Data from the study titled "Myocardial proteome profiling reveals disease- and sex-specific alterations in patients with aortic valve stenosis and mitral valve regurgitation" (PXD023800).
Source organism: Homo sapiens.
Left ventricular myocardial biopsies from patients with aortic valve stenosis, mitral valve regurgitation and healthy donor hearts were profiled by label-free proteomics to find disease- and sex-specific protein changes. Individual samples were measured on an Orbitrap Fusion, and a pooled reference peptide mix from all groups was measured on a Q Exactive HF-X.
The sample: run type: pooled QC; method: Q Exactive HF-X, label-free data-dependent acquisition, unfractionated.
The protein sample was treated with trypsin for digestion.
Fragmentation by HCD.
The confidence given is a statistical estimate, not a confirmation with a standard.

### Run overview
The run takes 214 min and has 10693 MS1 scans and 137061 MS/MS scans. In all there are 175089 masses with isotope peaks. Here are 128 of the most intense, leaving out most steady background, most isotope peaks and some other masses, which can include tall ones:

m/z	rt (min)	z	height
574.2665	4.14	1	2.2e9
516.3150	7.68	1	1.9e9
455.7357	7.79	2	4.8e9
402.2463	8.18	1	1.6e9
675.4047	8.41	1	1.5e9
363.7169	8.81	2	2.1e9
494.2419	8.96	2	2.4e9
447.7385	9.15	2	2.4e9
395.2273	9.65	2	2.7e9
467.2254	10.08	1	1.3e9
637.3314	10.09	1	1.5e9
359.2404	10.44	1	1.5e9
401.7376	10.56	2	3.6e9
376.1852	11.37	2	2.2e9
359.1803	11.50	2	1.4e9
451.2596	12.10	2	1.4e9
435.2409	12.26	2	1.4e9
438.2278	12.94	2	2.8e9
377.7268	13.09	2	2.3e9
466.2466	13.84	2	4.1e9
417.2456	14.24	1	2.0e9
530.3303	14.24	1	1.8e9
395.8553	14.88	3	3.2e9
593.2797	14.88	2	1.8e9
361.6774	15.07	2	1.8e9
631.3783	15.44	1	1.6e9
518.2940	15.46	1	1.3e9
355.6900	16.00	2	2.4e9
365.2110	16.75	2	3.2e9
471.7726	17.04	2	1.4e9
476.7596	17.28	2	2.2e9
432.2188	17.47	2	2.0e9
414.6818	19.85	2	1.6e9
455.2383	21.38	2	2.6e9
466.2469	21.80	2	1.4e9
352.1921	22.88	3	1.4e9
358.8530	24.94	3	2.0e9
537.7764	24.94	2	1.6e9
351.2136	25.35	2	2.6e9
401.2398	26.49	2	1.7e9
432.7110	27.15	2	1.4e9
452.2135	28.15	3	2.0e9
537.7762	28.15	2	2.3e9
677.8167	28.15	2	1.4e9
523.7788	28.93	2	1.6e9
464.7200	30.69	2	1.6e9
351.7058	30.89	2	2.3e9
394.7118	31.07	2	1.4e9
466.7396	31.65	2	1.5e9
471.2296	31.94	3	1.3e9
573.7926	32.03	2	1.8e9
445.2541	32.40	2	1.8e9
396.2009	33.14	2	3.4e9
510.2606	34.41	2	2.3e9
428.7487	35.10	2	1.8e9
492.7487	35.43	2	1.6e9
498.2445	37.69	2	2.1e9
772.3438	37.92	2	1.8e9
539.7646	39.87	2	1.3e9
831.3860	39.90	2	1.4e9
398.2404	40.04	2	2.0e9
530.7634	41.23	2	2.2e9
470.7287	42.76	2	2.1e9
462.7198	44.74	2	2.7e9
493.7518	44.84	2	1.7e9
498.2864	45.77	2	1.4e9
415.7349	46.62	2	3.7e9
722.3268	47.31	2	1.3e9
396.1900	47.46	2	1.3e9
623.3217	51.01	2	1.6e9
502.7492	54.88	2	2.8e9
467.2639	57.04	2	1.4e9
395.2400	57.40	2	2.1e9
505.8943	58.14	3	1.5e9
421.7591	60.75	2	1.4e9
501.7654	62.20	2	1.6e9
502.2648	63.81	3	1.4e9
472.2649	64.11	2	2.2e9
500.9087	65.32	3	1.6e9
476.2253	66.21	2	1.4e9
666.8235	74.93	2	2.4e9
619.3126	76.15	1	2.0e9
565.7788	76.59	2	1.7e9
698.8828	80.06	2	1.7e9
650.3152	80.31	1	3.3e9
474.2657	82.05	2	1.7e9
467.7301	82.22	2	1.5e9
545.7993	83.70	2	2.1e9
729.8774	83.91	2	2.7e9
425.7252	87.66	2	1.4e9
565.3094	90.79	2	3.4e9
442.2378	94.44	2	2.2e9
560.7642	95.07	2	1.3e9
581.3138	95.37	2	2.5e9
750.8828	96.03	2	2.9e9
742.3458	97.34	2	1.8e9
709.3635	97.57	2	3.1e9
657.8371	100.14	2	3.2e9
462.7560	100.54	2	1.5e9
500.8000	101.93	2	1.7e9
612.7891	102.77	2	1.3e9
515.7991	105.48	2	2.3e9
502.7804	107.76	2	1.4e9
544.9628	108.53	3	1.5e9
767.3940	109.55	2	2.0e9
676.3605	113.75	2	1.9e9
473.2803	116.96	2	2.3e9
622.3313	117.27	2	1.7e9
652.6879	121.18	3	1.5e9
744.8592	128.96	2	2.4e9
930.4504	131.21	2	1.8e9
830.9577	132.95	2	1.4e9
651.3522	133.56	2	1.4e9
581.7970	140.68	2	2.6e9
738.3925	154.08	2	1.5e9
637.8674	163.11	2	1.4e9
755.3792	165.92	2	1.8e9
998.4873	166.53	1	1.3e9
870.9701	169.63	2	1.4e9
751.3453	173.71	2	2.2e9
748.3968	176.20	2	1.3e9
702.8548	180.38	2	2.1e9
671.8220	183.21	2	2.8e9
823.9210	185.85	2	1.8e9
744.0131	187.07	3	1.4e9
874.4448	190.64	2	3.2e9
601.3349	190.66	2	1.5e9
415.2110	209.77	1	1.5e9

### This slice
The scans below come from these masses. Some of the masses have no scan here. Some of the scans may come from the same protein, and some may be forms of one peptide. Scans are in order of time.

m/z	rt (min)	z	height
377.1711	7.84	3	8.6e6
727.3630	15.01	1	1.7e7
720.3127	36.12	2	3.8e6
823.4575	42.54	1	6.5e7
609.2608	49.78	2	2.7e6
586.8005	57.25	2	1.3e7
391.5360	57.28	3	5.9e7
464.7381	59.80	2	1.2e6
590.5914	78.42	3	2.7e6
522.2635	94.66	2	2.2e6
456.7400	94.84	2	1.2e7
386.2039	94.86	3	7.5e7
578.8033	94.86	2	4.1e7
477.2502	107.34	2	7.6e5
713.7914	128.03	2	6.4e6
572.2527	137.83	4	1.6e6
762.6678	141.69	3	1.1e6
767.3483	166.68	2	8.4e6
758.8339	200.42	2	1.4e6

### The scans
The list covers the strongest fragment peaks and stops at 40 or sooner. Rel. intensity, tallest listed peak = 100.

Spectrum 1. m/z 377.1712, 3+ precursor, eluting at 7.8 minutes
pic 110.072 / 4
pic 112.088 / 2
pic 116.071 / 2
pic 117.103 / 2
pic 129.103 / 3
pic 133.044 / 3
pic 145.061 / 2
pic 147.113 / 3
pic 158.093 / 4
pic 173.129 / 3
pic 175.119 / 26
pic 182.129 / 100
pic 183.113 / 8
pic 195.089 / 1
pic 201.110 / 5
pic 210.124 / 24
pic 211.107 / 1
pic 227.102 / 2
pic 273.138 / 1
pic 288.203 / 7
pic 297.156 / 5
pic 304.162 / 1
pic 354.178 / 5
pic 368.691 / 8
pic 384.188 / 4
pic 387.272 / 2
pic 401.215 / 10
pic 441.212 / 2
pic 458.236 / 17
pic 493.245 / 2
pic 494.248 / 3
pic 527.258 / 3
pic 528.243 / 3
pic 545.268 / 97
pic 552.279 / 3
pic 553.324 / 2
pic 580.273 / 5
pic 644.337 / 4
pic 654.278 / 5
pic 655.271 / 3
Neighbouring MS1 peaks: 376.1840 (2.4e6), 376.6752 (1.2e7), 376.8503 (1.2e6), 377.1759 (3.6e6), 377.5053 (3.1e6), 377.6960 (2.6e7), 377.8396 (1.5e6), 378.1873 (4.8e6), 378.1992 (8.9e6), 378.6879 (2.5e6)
Fragment assignments:
y1 175.119
y2 288.203
y3 387.272
y1-NH3 158.093
a1 133.044
Imm-H 110.072
Imm-R-NH3 112.088
Interpretation: C(cam)GHC(cam)NNVIR (possible, 50%)
Source protein: LIM domain-binding protein 3 (LDB3, O75112), if the peptide is right

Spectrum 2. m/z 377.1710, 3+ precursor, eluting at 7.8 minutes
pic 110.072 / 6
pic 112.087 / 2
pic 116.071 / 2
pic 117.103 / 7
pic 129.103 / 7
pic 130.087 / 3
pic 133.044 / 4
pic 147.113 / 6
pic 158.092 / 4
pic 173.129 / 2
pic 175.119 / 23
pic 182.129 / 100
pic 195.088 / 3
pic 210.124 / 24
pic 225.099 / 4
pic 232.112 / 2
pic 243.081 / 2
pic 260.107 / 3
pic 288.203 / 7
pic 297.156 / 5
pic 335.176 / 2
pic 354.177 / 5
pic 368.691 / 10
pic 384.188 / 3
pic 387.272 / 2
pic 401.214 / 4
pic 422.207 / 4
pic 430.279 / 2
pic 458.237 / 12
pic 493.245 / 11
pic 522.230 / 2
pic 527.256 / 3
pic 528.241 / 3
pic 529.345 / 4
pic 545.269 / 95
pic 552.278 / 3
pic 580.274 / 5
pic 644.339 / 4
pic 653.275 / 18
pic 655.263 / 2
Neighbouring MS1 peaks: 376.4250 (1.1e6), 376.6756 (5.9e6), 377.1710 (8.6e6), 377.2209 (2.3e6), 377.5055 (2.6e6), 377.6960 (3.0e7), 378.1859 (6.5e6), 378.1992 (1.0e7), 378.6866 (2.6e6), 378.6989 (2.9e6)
Fragment assignments:
y1 175.119
y2 288.203
y3 387.272
y1-NH3 158.092
a1 133.044
Imm-H 110.072
Imm-R-NH3 112.087
Interpretation: C(cam)GHC(cam)NNVIR (possible, 50%)
Source protein: LIM domain-binding protein 3 (LDB3, O75112), if the peptide is right

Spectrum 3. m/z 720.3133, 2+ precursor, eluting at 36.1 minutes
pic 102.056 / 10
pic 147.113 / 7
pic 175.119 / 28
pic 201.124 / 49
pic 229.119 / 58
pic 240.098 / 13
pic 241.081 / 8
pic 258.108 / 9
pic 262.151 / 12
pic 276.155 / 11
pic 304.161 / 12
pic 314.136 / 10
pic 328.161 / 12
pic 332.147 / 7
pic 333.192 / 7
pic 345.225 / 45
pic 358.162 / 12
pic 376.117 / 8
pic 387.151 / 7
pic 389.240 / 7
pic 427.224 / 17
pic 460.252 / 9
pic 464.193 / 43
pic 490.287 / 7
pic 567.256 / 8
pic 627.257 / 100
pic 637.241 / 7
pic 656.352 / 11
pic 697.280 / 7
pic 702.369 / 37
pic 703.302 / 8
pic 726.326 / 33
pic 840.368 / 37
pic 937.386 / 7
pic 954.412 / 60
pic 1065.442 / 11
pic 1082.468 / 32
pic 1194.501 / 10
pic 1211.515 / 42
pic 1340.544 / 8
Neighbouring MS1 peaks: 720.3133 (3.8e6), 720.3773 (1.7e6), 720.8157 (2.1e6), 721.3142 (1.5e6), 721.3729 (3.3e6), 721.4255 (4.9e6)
Fragment assignments:
y1 175.119
y2 304.161
y3 464.193
y4 627.257
y5 726.326
y6 840.368
y7 954.412
y8 1082.468
y9 1211.515
y10 1340.544
b2 229.119
b3 358.162
y7-NH3 937.386
y8-NH3 1065.442
b6-NH3 697.280
a2 201.124
int EQ-H2O 240.098
int EQ 258.108
int NNV 328.161
int EEQ 387.151
Imm-E 102.056
Interpretation: VEEQNNVYC(cam)ER (confident, 99%)
Source protein: LIM domain-binding protein 3 (LDB3, O75112)

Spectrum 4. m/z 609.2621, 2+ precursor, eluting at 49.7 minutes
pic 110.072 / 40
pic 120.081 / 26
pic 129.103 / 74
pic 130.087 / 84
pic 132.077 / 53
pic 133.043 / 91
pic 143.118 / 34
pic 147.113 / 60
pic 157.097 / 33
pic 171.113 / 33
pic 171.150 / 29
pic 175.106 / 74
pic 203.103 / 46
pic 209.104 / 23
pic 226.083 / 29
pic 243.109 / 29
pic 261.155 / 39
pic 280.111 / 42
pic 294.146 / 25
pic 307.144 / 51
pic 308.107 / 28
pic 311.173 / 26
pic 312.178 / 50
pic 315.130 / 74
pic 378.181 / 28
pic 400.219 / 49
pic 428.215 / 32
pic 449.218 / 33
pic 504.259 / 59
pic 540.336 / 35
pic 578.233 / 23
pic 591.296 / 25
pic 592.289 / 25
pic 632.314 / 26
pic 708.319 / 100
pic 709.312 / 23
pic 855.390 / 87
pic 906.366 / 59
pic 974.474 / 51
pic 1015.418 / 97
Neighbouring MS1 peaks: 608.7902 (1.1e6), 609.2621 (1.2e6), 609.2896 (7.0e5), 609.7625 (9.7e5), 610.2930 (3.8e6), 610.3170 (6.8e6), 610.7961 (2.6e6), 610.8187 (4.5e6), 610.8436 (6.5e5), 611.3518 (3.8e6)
Fragment assignments:
y1 147.113
y2 307.144
y3 378.181
y4 449.218
y6 708.319
y7 855.390
y8 1015.418
b2 203.103
y1-H2O 129.103
y1-NH3 130.087
a2 175.106
Imm-F 120.081
Imm-C(cam) 133.043
Interpretation: TTC(cam)FVC(cam)AAC(cam)K (confident, 99%)
Source protein: LIM domain-binding protein 3 (LDB3, O75112)

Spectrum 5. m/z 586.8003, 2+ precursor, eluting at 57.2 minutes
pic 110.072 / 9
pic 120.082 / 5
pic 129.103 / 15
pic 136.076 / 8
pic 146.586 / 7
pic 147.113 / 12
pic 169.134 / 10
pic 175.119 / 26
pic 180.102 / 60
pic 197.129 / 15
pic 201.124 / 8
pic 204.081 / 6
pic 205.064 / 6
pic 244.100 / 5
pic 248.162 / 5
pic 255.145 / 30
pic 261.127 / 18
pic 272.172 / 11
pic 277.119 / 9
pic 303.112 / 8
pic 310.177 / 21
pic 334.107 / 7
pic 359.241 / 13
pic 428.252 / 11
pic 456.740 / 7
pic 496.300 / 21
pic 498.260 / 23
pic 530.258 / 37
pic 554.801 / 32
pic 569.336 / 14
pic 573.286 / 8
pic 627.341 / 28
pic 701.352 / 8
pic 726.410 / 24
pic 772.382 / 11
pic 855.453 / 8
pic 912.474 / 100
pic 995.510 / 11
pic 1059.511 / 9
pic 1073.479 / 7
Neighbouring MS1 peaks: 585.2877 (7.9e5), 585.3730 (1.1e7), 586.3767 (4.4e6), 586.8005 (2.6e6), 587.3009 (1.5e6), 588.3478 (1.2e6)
Fragment assignments:
y1 175.119
y3 359.241
y4 496.300
y5 627.341
y6 726.410
y7 855.453
y8 912.474
y8^2+ 456.740
y9 1059.511
y9^2+ 530.258
b2 261.127
y9-CH4SO 995.510
y9-CH4SO^2+ 498.260
b2-CH4SO 197.129
precursor-CH4SO^2+ 554.801
int M(ox)G 205.064
int M(ox)GE 334.107
Imm-H 110.072
Interpretation: IM(ox)GEVMHALR (confident, 99%)
Source protein: LIM domain-binding protein 3 (LDB3, O75112)

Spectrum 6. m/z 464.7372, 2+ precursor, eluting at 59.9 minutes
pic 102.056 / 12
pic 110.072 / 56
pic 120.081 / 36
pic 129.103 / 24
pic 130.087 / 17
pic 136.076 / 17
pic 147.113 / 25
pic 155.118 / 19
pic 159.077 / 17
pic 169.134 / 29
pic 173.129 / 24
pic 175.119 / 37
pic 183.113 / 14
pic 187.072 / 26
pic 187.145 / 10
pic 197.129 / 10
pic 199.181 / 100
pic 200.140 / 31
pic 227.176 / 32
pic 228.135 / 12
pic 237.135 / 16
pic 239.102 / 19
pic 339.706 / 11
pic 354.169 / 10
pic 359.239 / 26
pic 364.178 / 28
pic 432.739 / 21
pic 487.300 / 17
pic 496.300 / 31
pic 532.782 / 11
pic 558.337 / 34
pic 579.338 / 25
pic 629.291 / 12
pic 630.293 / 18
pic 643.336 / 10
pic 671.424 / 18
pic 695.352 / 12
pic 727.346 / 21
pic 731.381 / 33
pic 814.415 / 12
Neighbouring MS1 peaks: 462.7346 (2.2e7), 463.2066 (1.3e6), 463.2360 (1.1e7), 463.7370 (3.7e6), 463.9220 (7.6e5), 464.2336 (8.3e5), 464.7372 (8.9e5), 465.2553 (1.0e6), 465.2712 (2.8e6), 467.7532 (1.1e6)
Compared with scan 5, the neutral mass is about 244.13 Da lighter. The peaks in common include scan 5's y1, y3 and y4.
Fragment assignments:
y1 175.119
y3 359.239
y4 496.300
y5 643.336
b2 187.072
y5-CH4SO 579.338
a2 159.077
precursor-CH4SO^2+ 432.739
Imm-E 102.056
Imm-H 110.072
Interpretation: GEVM(ox)HALR (confident, 99%)
Source protein: LIM domain-binding protein 3 (LDB3, O75112)

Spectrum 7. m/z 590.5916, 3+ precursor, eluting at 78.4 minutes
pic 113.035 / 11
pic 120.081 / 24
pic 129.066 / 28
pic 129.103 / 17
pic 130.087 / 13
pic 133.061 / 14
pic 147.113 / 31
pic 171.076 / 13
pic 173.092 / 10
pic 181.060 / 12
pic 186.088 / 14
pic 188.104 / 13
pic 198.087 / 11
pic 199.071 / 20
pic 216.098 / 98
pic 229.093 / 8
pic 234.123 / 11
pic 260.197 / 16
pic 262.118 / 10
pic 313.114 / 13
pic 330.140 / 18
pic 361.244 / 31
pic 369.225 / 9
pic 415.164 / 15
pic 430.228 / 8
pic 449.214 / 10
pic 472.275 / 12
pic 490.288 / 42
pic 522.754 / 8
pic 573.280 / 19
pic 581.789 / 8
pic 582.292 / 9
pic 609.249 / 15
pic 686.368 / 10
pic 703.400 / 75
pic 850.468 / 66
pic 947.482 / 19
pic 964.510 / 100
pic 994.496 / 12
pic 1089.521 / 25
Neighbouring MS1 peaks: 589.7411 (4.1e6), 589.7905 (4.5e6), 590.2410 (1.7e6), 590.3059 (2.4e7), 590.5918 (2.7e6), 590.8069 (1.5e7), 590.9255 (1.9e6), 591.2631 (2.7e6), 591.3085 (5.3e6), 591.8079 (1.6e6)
Fragment assignments:
y1 147.113
y4 449.214
y5 609.249
y1-H2O 129.103
y1-NH3 130.087
Imm-F 120.081
Interpretation: QTWHTTC(cam)FVC(cam)AAC(cam)K (possible, 60%)
Source protein: LIM domain-binding protein 3 (LDB3, O75112), if the peptide is right
Looks chimeric with: TNNFNVETLK [z=2] - b2 216.098, y2 260.197, b3 330.140, y3 361.244, y4 490.288, y6 703.400, y7 850.468, y8 964.510

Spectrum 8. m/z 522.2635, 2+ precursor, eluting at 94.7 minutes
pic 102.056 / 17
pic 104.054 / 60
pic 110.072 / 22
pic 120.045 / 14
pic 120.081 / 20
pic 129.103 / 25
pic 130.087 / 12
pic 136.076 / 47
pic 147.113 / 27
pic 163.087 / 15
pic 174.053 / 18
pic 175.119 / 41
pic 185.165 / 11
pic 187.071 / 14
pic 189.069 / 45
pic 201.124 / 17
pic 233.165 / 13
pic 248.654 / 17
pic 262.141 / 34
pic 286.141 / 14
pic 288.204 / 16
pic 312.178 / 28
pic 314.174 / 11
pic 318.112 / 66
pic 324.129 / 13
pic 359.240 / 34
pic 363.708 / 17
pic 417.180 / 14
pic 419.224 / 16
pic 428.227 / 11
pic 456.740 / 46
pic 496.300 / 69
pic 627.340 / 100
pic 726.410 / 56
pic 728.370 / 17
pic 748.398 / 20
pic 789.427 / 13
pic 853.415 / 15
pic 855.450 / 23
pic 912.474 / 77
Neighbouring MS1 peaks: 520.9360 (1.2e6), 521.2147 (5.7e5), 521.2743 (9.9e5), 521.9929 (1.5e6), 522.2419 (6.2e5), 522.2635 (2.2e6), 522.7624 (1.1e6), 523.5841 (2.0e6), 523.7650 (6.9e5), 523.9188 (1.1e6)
Relative to scan 6, the neutral mass is about 115.05 Da heavier. Shared peaks include that scan's y1, y3 and y4.
Fragment assignments:
y1 175.119
y2 288.204
y3 359.240
y4 496.300
y4^2+ 248.654
y5 627.340
y5^2+ 314.174
y6 726.410
y6^2+ 363.708
y7 855.450
y7^2+ 428.227
y8 912.474
y8^2+ 456.740
b2 189.069
b3 318.112
b4 417.180
y7-H2O^2+ 419.224
int GE 187.071
int GEV 286.141
Imm-E 102.056
Imm-M 104.054
Imm-H 110.072
Interpretation: MGEVMHALR (confident, 99%)
Source protein: LIM domain-binding protein 3 (LDB3, O75112)

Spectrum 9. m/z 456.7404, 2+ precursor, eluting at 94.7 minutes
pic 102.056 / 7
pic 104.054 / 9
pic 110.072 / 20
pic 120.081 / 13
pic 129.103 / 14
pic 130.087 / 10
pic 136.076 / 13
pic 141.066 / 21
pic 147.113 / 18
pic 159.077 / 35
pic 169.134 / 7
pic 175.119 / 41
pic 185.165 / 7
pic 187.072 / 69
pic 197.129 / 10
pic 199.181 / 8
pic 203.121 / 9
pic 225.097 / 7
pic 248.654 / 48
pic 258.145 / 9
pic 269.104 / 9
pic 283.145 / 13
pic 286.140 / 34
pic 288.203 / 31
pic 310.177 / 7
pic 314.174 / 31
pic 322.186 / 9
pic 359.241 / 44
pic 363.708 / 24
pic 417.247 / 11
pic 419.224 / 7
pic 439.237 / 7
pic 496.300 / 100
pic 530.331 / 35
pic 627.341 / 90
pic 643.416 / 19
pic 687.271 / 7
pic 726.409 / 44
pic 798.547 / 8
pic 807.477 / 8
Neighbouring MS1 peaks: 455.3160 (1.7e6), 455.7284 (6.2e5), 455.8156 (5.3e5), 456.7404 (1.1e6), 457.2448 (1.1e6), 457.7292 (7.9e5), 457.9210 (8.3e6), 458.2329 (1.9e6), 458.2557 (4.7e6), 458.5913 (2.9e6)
Against scan 6, the neutral mass is about 15.99 Da lighter. Recurring here: that scan's b2, y1, y3 and y4. Shifted by that mass: that scan's y5 to 627.341.
Fragment assignments:
y1 175.119
y2 288.203
y3 359.241
y4 496.300
y4^2+ 248.654
y5 627.341
y5^2+ 314.174
y6 726.409
y6^2+ 363.708
b2 187.072
b3 286.140
y7-H2O^2+ 419.224
a2 159.077
a3 258.145
int HAL 322.186
Imm-E 102.056
Imm-M 104.054
Imm-H 110.072
Interpretation: GEVMHALR (confident, 99%)
Source protein: LIM domain-binding protein 3 (LDB3, O75112)

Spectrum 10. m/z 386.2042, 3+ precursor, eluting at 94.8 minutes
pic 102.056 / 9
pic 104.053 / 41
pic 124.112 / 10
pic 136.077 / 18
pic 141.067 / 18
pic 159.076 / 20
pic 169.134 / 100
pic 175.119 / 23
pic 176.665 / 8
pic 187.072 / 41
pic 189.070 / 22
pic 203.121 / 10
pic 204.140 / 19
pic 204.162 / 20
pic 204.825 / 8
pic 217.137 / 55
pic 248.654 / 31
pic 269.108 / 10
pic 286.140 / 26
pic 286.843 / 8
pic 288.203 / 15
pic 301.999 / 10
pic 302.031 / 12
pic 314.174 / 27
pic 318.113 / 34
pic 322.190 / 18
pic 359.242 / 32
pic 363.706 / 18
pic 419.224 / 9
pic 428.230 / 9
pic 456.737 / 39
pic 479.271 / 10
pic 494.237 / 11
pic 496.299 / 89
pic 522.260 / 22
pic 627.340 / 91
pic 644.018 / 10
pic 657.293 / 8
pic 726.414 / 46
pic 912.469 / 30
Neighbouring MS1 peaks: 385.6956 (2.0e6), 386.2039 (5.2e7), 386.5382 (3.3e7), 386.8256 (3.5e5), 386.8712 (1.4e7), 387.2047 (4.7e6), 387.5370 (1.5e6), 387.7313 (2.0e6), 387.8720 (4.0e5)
Compared with scan 5, the neutral mass is about 16.00 Da lighter. Shared peaks include that scan's y1, y3, y4, y5, y6, y8 and y8^2+. Moved by the same mass, divided by the ion's charge: that scan's y9^2+ to 522.260.
Fragment assignments:
y1 175.119
y2 288.203
y3 359.242
y4 496.299
y4^2+ 248.654
y5 627.340
y5^2+ 314.174
y6 726.414
y6^2+ 363.706
y7^2+ 428.230
y8 912.469
y8^2+ 456.737
y9^2+ 522.260
y4-NH3 479.271
y7-H2O^2+ 419.224
a2 217.137
int GE-CO 159.076
int GE 187.072
int MG 189.070
int MH 269.108
int GEV 286.140
int MGE 318.113
int HAL 322.190
Imm-E 102.056
Imm-M 104.053
Interpretation: IMGEVMHALR (confident, 99%)
Source protein: LIM domain-binding protein 3 (LDB3, O75112)

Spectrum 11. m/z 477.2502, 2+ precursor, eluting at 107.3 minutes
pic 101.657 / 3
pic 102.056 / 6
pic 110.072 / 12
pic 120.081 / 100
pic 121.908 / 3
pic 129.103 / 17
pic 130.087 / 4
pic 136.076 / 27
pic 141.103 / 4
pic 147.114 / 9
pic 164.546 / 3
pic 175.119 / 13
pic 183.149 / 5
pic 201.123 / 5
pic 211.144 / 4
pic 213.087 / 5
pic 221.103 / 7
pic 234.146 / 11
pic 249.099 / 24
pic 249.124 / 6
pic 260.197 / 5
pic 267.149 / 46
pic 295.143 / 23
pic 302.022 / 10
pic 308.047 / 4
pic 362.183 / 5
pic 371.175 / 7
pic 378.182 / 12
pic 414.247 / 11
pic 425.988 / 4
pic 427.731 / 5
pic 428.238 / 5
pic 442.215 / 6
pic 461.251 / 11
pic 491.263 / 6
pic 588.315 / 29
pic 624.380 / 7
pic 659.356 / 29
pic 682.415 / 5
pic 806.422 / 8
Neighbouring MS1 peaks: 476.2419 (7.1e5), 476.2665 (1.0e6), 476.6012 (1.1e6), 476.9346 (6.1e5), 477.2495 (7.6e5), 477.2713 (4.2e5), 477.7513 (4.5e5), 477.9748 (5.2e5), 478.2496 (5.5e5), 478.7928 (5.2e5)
Fragment assignments:
y1 147.114
y3 378.182
y4 491.263
y5 588.315
y6 659.356
y7 806.422
b2 295.143
y1-H2O 129.103
y1-NH3 130.087
y2-NH3 201.123
a2 267.149
int PL-CO 183.149
int PL 211.144
int PLC(cam) 371.175
int APLC(cam) 442.215
Imm-F 120.081
Interpretation: FFAPLC(cam)AK (confident, 99%)
Source protein: LIM domain-binding protein 3 (LDB3, O75112)

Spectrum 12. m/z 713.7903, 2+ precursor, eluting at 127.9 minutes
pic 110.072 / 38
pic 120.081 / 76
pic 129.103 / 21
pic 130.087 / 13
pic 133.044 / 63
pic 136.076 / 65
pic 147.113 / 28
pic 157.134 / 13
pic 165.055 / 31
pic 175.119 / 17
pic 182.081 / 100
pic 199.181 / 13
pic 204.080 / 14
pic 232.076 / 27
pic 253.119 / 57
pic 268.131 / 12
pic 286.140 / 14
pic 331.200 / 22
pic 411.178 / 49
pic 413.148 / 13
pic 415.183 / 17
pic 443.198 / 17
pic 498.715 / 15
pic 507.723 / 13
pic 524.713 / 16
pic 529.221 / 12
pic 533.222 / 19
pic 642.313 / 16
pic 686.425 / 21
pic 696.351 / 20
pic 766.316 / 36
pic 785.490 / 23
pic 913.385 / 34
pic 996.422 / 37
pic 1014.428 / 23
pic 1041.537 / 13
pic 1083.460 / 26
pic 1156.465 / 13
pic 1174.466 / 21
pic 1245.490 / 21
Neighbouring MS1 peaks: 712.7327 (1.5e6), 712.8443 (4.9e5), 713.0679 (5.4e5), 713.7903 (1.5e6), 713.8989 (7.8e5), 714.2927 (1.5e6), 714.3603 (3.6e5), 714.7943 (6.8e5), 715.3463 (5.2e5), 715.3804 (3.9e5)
Fragment assignments:
y1 182.081
y2 253.119
y3 413.148
b3 411.178
b6 766.316
b7 913.385
b8 1014.428
b8^2+ 507.723
b9 1174.466
b8-H2O 996.422
b8-H2O^2+ 498.715
int C(cam)A-CO 204.080
int C(cam)A 232.076
Imm-H 110.072
Imm-F 120.081
Imm-C(cam) 133.044
Imm-Y 136.076
Interpretation: SWHPEEFTC(cam)AY (confident, 99%)
Source protein: LIM domain-binding protein 3 (LDB3, O75112)

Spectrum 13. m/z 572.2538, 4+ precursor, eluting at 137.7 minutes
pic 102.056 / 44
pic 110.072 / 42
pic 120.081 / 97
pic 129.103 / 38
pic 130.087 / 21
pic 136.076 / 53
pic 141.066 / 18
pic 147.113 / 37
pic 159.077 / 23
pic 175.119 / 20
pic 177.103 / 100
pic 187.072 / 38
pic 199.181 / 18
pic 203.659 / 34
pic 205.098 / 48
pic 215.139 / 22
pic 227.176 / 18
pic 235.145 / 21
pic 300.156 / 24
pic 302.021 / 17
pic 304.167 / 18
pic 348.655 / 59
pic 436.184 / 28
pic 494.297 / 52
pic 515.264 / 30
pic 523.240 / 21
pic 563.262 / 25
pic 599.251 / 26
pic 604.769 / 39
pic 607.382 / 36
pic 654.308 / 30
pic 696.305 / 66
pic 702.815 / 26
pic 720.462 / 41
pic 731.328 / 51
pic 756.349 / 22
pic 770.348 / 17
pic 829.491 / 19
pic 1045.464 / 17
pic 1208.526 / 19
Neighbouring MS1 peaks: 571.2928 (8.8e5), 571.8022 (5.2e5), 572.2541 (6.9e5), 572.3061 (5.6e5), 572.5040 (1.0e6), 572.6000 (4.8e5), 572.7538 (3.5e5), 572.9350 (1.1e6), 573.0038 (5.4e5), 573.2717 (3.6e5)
Fragment assignments:
y1 147.113
y3 436.184
y4 599.251
y5 696.305
y5^2+ 348.655
b9^2+ 515.264
b12^2+ 702.815
b13^2+ 731.328
y1-H2O 129.103
y1-NH3 130.087
int GE-CO 159.077
int FG-CO 177.103
int GE 187.072
int FG 205.098
Imm-E 102.056
Imm-H 110.072
Imm-F 120.081
Imm-Y 136.076
Interpretation: KPFGN(deam)SLFHMEDGEPYC(cam)EK (likely, 75%)
Source protein: LIM domain-binding protein 3 (LDB3, O75112), if the peptide is right

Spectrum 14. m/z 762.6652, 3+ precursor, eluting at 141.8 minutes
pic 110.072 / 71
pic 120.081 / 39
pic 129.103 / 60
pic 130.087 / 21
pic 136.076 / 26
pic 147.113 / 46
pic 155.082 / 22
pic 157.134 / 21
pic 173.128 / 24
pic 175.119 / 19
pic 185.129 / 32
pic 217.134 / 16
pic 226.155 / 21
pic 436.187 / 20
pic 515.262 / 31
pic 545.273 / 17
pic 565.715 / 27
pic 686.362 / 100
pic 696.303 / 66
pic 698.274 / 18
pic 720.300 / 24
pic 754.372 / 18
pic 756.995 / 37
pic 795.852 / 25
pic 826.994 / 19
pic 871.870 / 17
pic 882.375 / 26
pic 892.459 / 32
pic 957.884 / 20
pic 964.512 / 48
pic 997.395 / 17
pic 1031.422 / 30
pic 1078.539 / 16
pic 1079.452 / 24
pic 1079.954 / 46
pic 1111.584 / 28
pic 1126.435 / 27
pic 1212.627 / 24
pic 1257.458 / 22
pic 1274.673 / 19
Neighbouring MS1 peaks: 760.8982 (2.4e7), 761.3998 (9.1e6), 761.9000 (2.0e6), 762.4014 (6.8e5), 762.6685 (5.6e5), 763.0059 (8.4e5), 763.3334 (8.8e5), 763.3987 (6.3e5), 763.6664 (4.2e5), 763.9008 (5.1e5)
Fragment assignments:
y1 147.113
y3 436.187
y5 696.303
y7 882.375
y8 997.395
y9 1126.435
y18^2+ 1079.452
b2 226.155
b5 545.273
b8 892.459
b9^2+ 515.262
b14^2+ 795.852
y1-H2O 129.103
y1-NH3 130.087
precursor-NH3^3+ 756.995
Imm-H 110.072
Imm-F 120.081
Imm-Y 136.076
y18^2+ iso1 1079.954
Interpretation: KPFGN(deam)SLFHMEDGEPYC(cam)EK (probable, 95%)
Source protein: LIM domain-binding protein 3 (LDB3, O75112)

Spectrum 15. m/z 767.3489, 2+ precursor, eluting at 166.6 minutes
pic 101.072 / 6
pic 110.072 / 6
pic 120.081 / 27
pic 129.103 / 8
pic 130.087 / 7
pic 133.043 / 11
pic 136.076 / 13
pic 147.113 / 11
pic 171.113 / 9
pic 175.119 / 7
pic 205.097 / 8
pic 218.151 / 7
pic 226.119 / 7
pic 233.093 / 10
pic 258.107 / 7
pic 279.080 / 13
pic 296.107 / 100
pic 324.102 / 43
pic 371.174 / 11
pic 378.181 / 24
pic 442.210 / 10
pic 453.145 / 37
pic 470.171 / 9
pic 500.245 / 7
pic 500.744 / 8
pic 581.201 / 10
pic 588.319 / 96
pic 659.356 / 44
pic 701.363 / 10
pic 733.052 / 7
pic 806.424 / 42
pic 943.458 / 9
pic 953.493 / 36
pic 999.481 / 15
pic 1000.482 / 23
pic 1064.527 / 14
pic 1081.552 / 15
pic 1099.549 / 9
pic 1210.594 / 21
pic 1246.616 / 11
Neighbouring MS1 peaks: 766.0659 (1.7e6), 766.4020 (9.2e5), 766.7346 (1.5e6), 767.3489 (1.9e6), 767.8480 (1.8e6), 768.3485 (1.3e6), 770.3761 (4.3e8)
Compared with scan 11, the neutral mass is about 580.20 Da heavier. Recurring here: scan 11's y1, y3, y5, y6 and y7.
Fragment assignments:
y1 147.113
y2 218.151
y3 378.181
y5 588.319
y6 659.356
y7 806.424
y8 953.493
y9 1081.552
y10 1210.594
b2 324.102
b3 453.145
b4 581.201
y1-H2O 129.103
y1-NH3 130.087
y9-NH3 1064.527
a1 133.043
a2 296.107
int EQ 258.107
int PLC(cam) 371.174
int APLC(cam) 442.210
Imm-Q 101.072
Imm-F 120.081
Imm-Y 136.076
Interpretation: C(cam)YEQFFAPLC(cam)AK (confident, 99%)
Source protein: LIM domain-binding protein 3 (LDB3, O75112)

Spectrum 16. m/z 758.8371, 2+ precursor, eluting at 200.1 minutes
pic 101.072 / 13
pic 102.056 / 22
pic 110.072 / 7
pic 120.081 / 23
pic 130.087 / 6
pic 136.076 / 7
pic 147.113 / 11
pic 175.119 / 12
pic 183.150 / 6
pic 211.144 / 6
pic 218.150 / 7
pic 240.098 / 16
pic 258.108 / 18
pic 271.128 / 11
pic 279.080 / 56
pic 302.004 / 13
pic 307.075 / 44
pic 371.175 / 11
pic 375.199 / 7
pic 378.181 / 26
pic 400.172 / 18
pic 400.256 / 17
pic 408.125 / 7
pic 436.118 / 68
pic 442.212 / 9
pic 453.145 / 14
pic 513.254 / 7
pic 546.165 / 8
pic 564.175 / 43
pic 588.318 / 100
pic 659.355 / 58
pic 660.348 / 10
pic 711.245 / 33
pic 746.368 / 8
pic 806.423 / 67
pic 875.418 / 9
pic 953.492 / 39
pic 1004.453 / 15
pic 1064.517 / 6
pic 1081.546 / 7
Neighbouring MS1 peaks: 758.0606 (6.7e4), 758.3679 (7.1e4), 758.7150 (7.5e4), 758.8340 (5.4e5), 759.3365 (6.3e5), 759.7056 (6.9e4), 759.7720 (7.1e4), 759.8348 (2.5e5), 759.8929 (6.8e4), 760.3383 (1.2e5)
Against scan 15, the neutral mass is about 17.02 Da lighter. Recurring here: that scan's y1, y2, y3, y5, y6, y7, y8 and y9. Moved by the same mass: that scan's b2 to 307.075, b3 to 436.118, b4 to 564.175.
Fragment assignments:
y1 147.113
y2 218.150
y3 378.181
y5 588.318
y6 659.355
y7 806.423
y8 953.492
y9 1081.546
b2 307.075
b3 436.118
b4 564.175
b5 711.245
y1-NH3 130.087
y9-NH3 1064.517
b4-H2O 546.165
a2 279.080
a3 408.125
int PL-CO 183.150
int PL 211.144
int EQ-H2O 240.098
int EQ 258.108
int PLC(cam) 371.175
int APLC(cam) 442.212
Imm-Q 101.072
Imm-E 102.056
Imm-F 120.081
Imm-Y 136.076
Interpretation: C(pyrocam)YEQFFAPLC(cam)AK (likely, 75%)
Source protein: LIM domain-binding protein 3 (LDB3, O75112), if the peptide is right

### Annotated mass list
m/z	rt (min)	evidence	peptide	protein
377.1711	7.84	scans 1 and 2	C(cam)GHC(cam)NNVIR (only a guess)	LDB3, if the peptide is right
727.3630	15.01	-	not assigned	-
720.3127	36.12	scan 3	VEEQNNVYC(cam)ER	LDB3
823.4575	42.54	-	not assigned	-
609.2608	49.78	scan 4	TTC(cam)FVC(cam)AAC(cam)K	LDB3
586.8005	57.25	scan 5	IM(ox)GEVMHALR	LDB3
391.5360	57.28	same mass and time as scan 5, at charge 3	IM(ox)GEVMHALR	LDB3
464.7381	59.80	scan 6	GEVM(ox)HALR	LDB3
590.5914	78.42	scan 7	QTWHTTC(cam)FVC(cam)AAC(cam)K (uncertain)	LDB3, if the peptide is right
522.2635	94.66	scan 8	MGEVMHALR	LDB3
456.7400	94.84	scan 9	GEVMHALR	LDB3
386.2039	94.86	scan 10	IMGEVMHALR	LDB3
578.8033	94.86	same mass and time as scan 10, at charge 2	IMGEVMHALR	LDB3
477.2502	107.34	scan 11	FFAPLC(cam)AK	LDB3
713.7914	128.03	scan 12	SWHPEEFTC(cam)AY	LDB3
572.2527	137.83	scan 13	KPFGN(deam)SLFHMEDGEPYC(cam)EK (uncertain)	LDB3, if the peptide is right
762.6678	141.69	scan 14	KPFGN(deam)SLFHMEDGEPYC(cam)EK	LDB3
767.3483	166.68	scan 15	C(cam)YEQFFAPLC(cam)AK	LDB3
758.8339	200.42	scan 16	C(pyrocam)YEQFFAPLC(cam)AK (uncertain)	LDB3, if the peptide is right

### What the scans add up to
- Scans 3, 4, 5, 6, 8, 9, 10, 11, 12, 14 and 15: 9 peptides of LIM domain-binding protein 3 (LDB3, O75112). These scans cover residues 569-579, 590-612, 617-626 and 631-659 of its 727 residues. Scans 1, 2, 7, 13 and 16 may belong here too.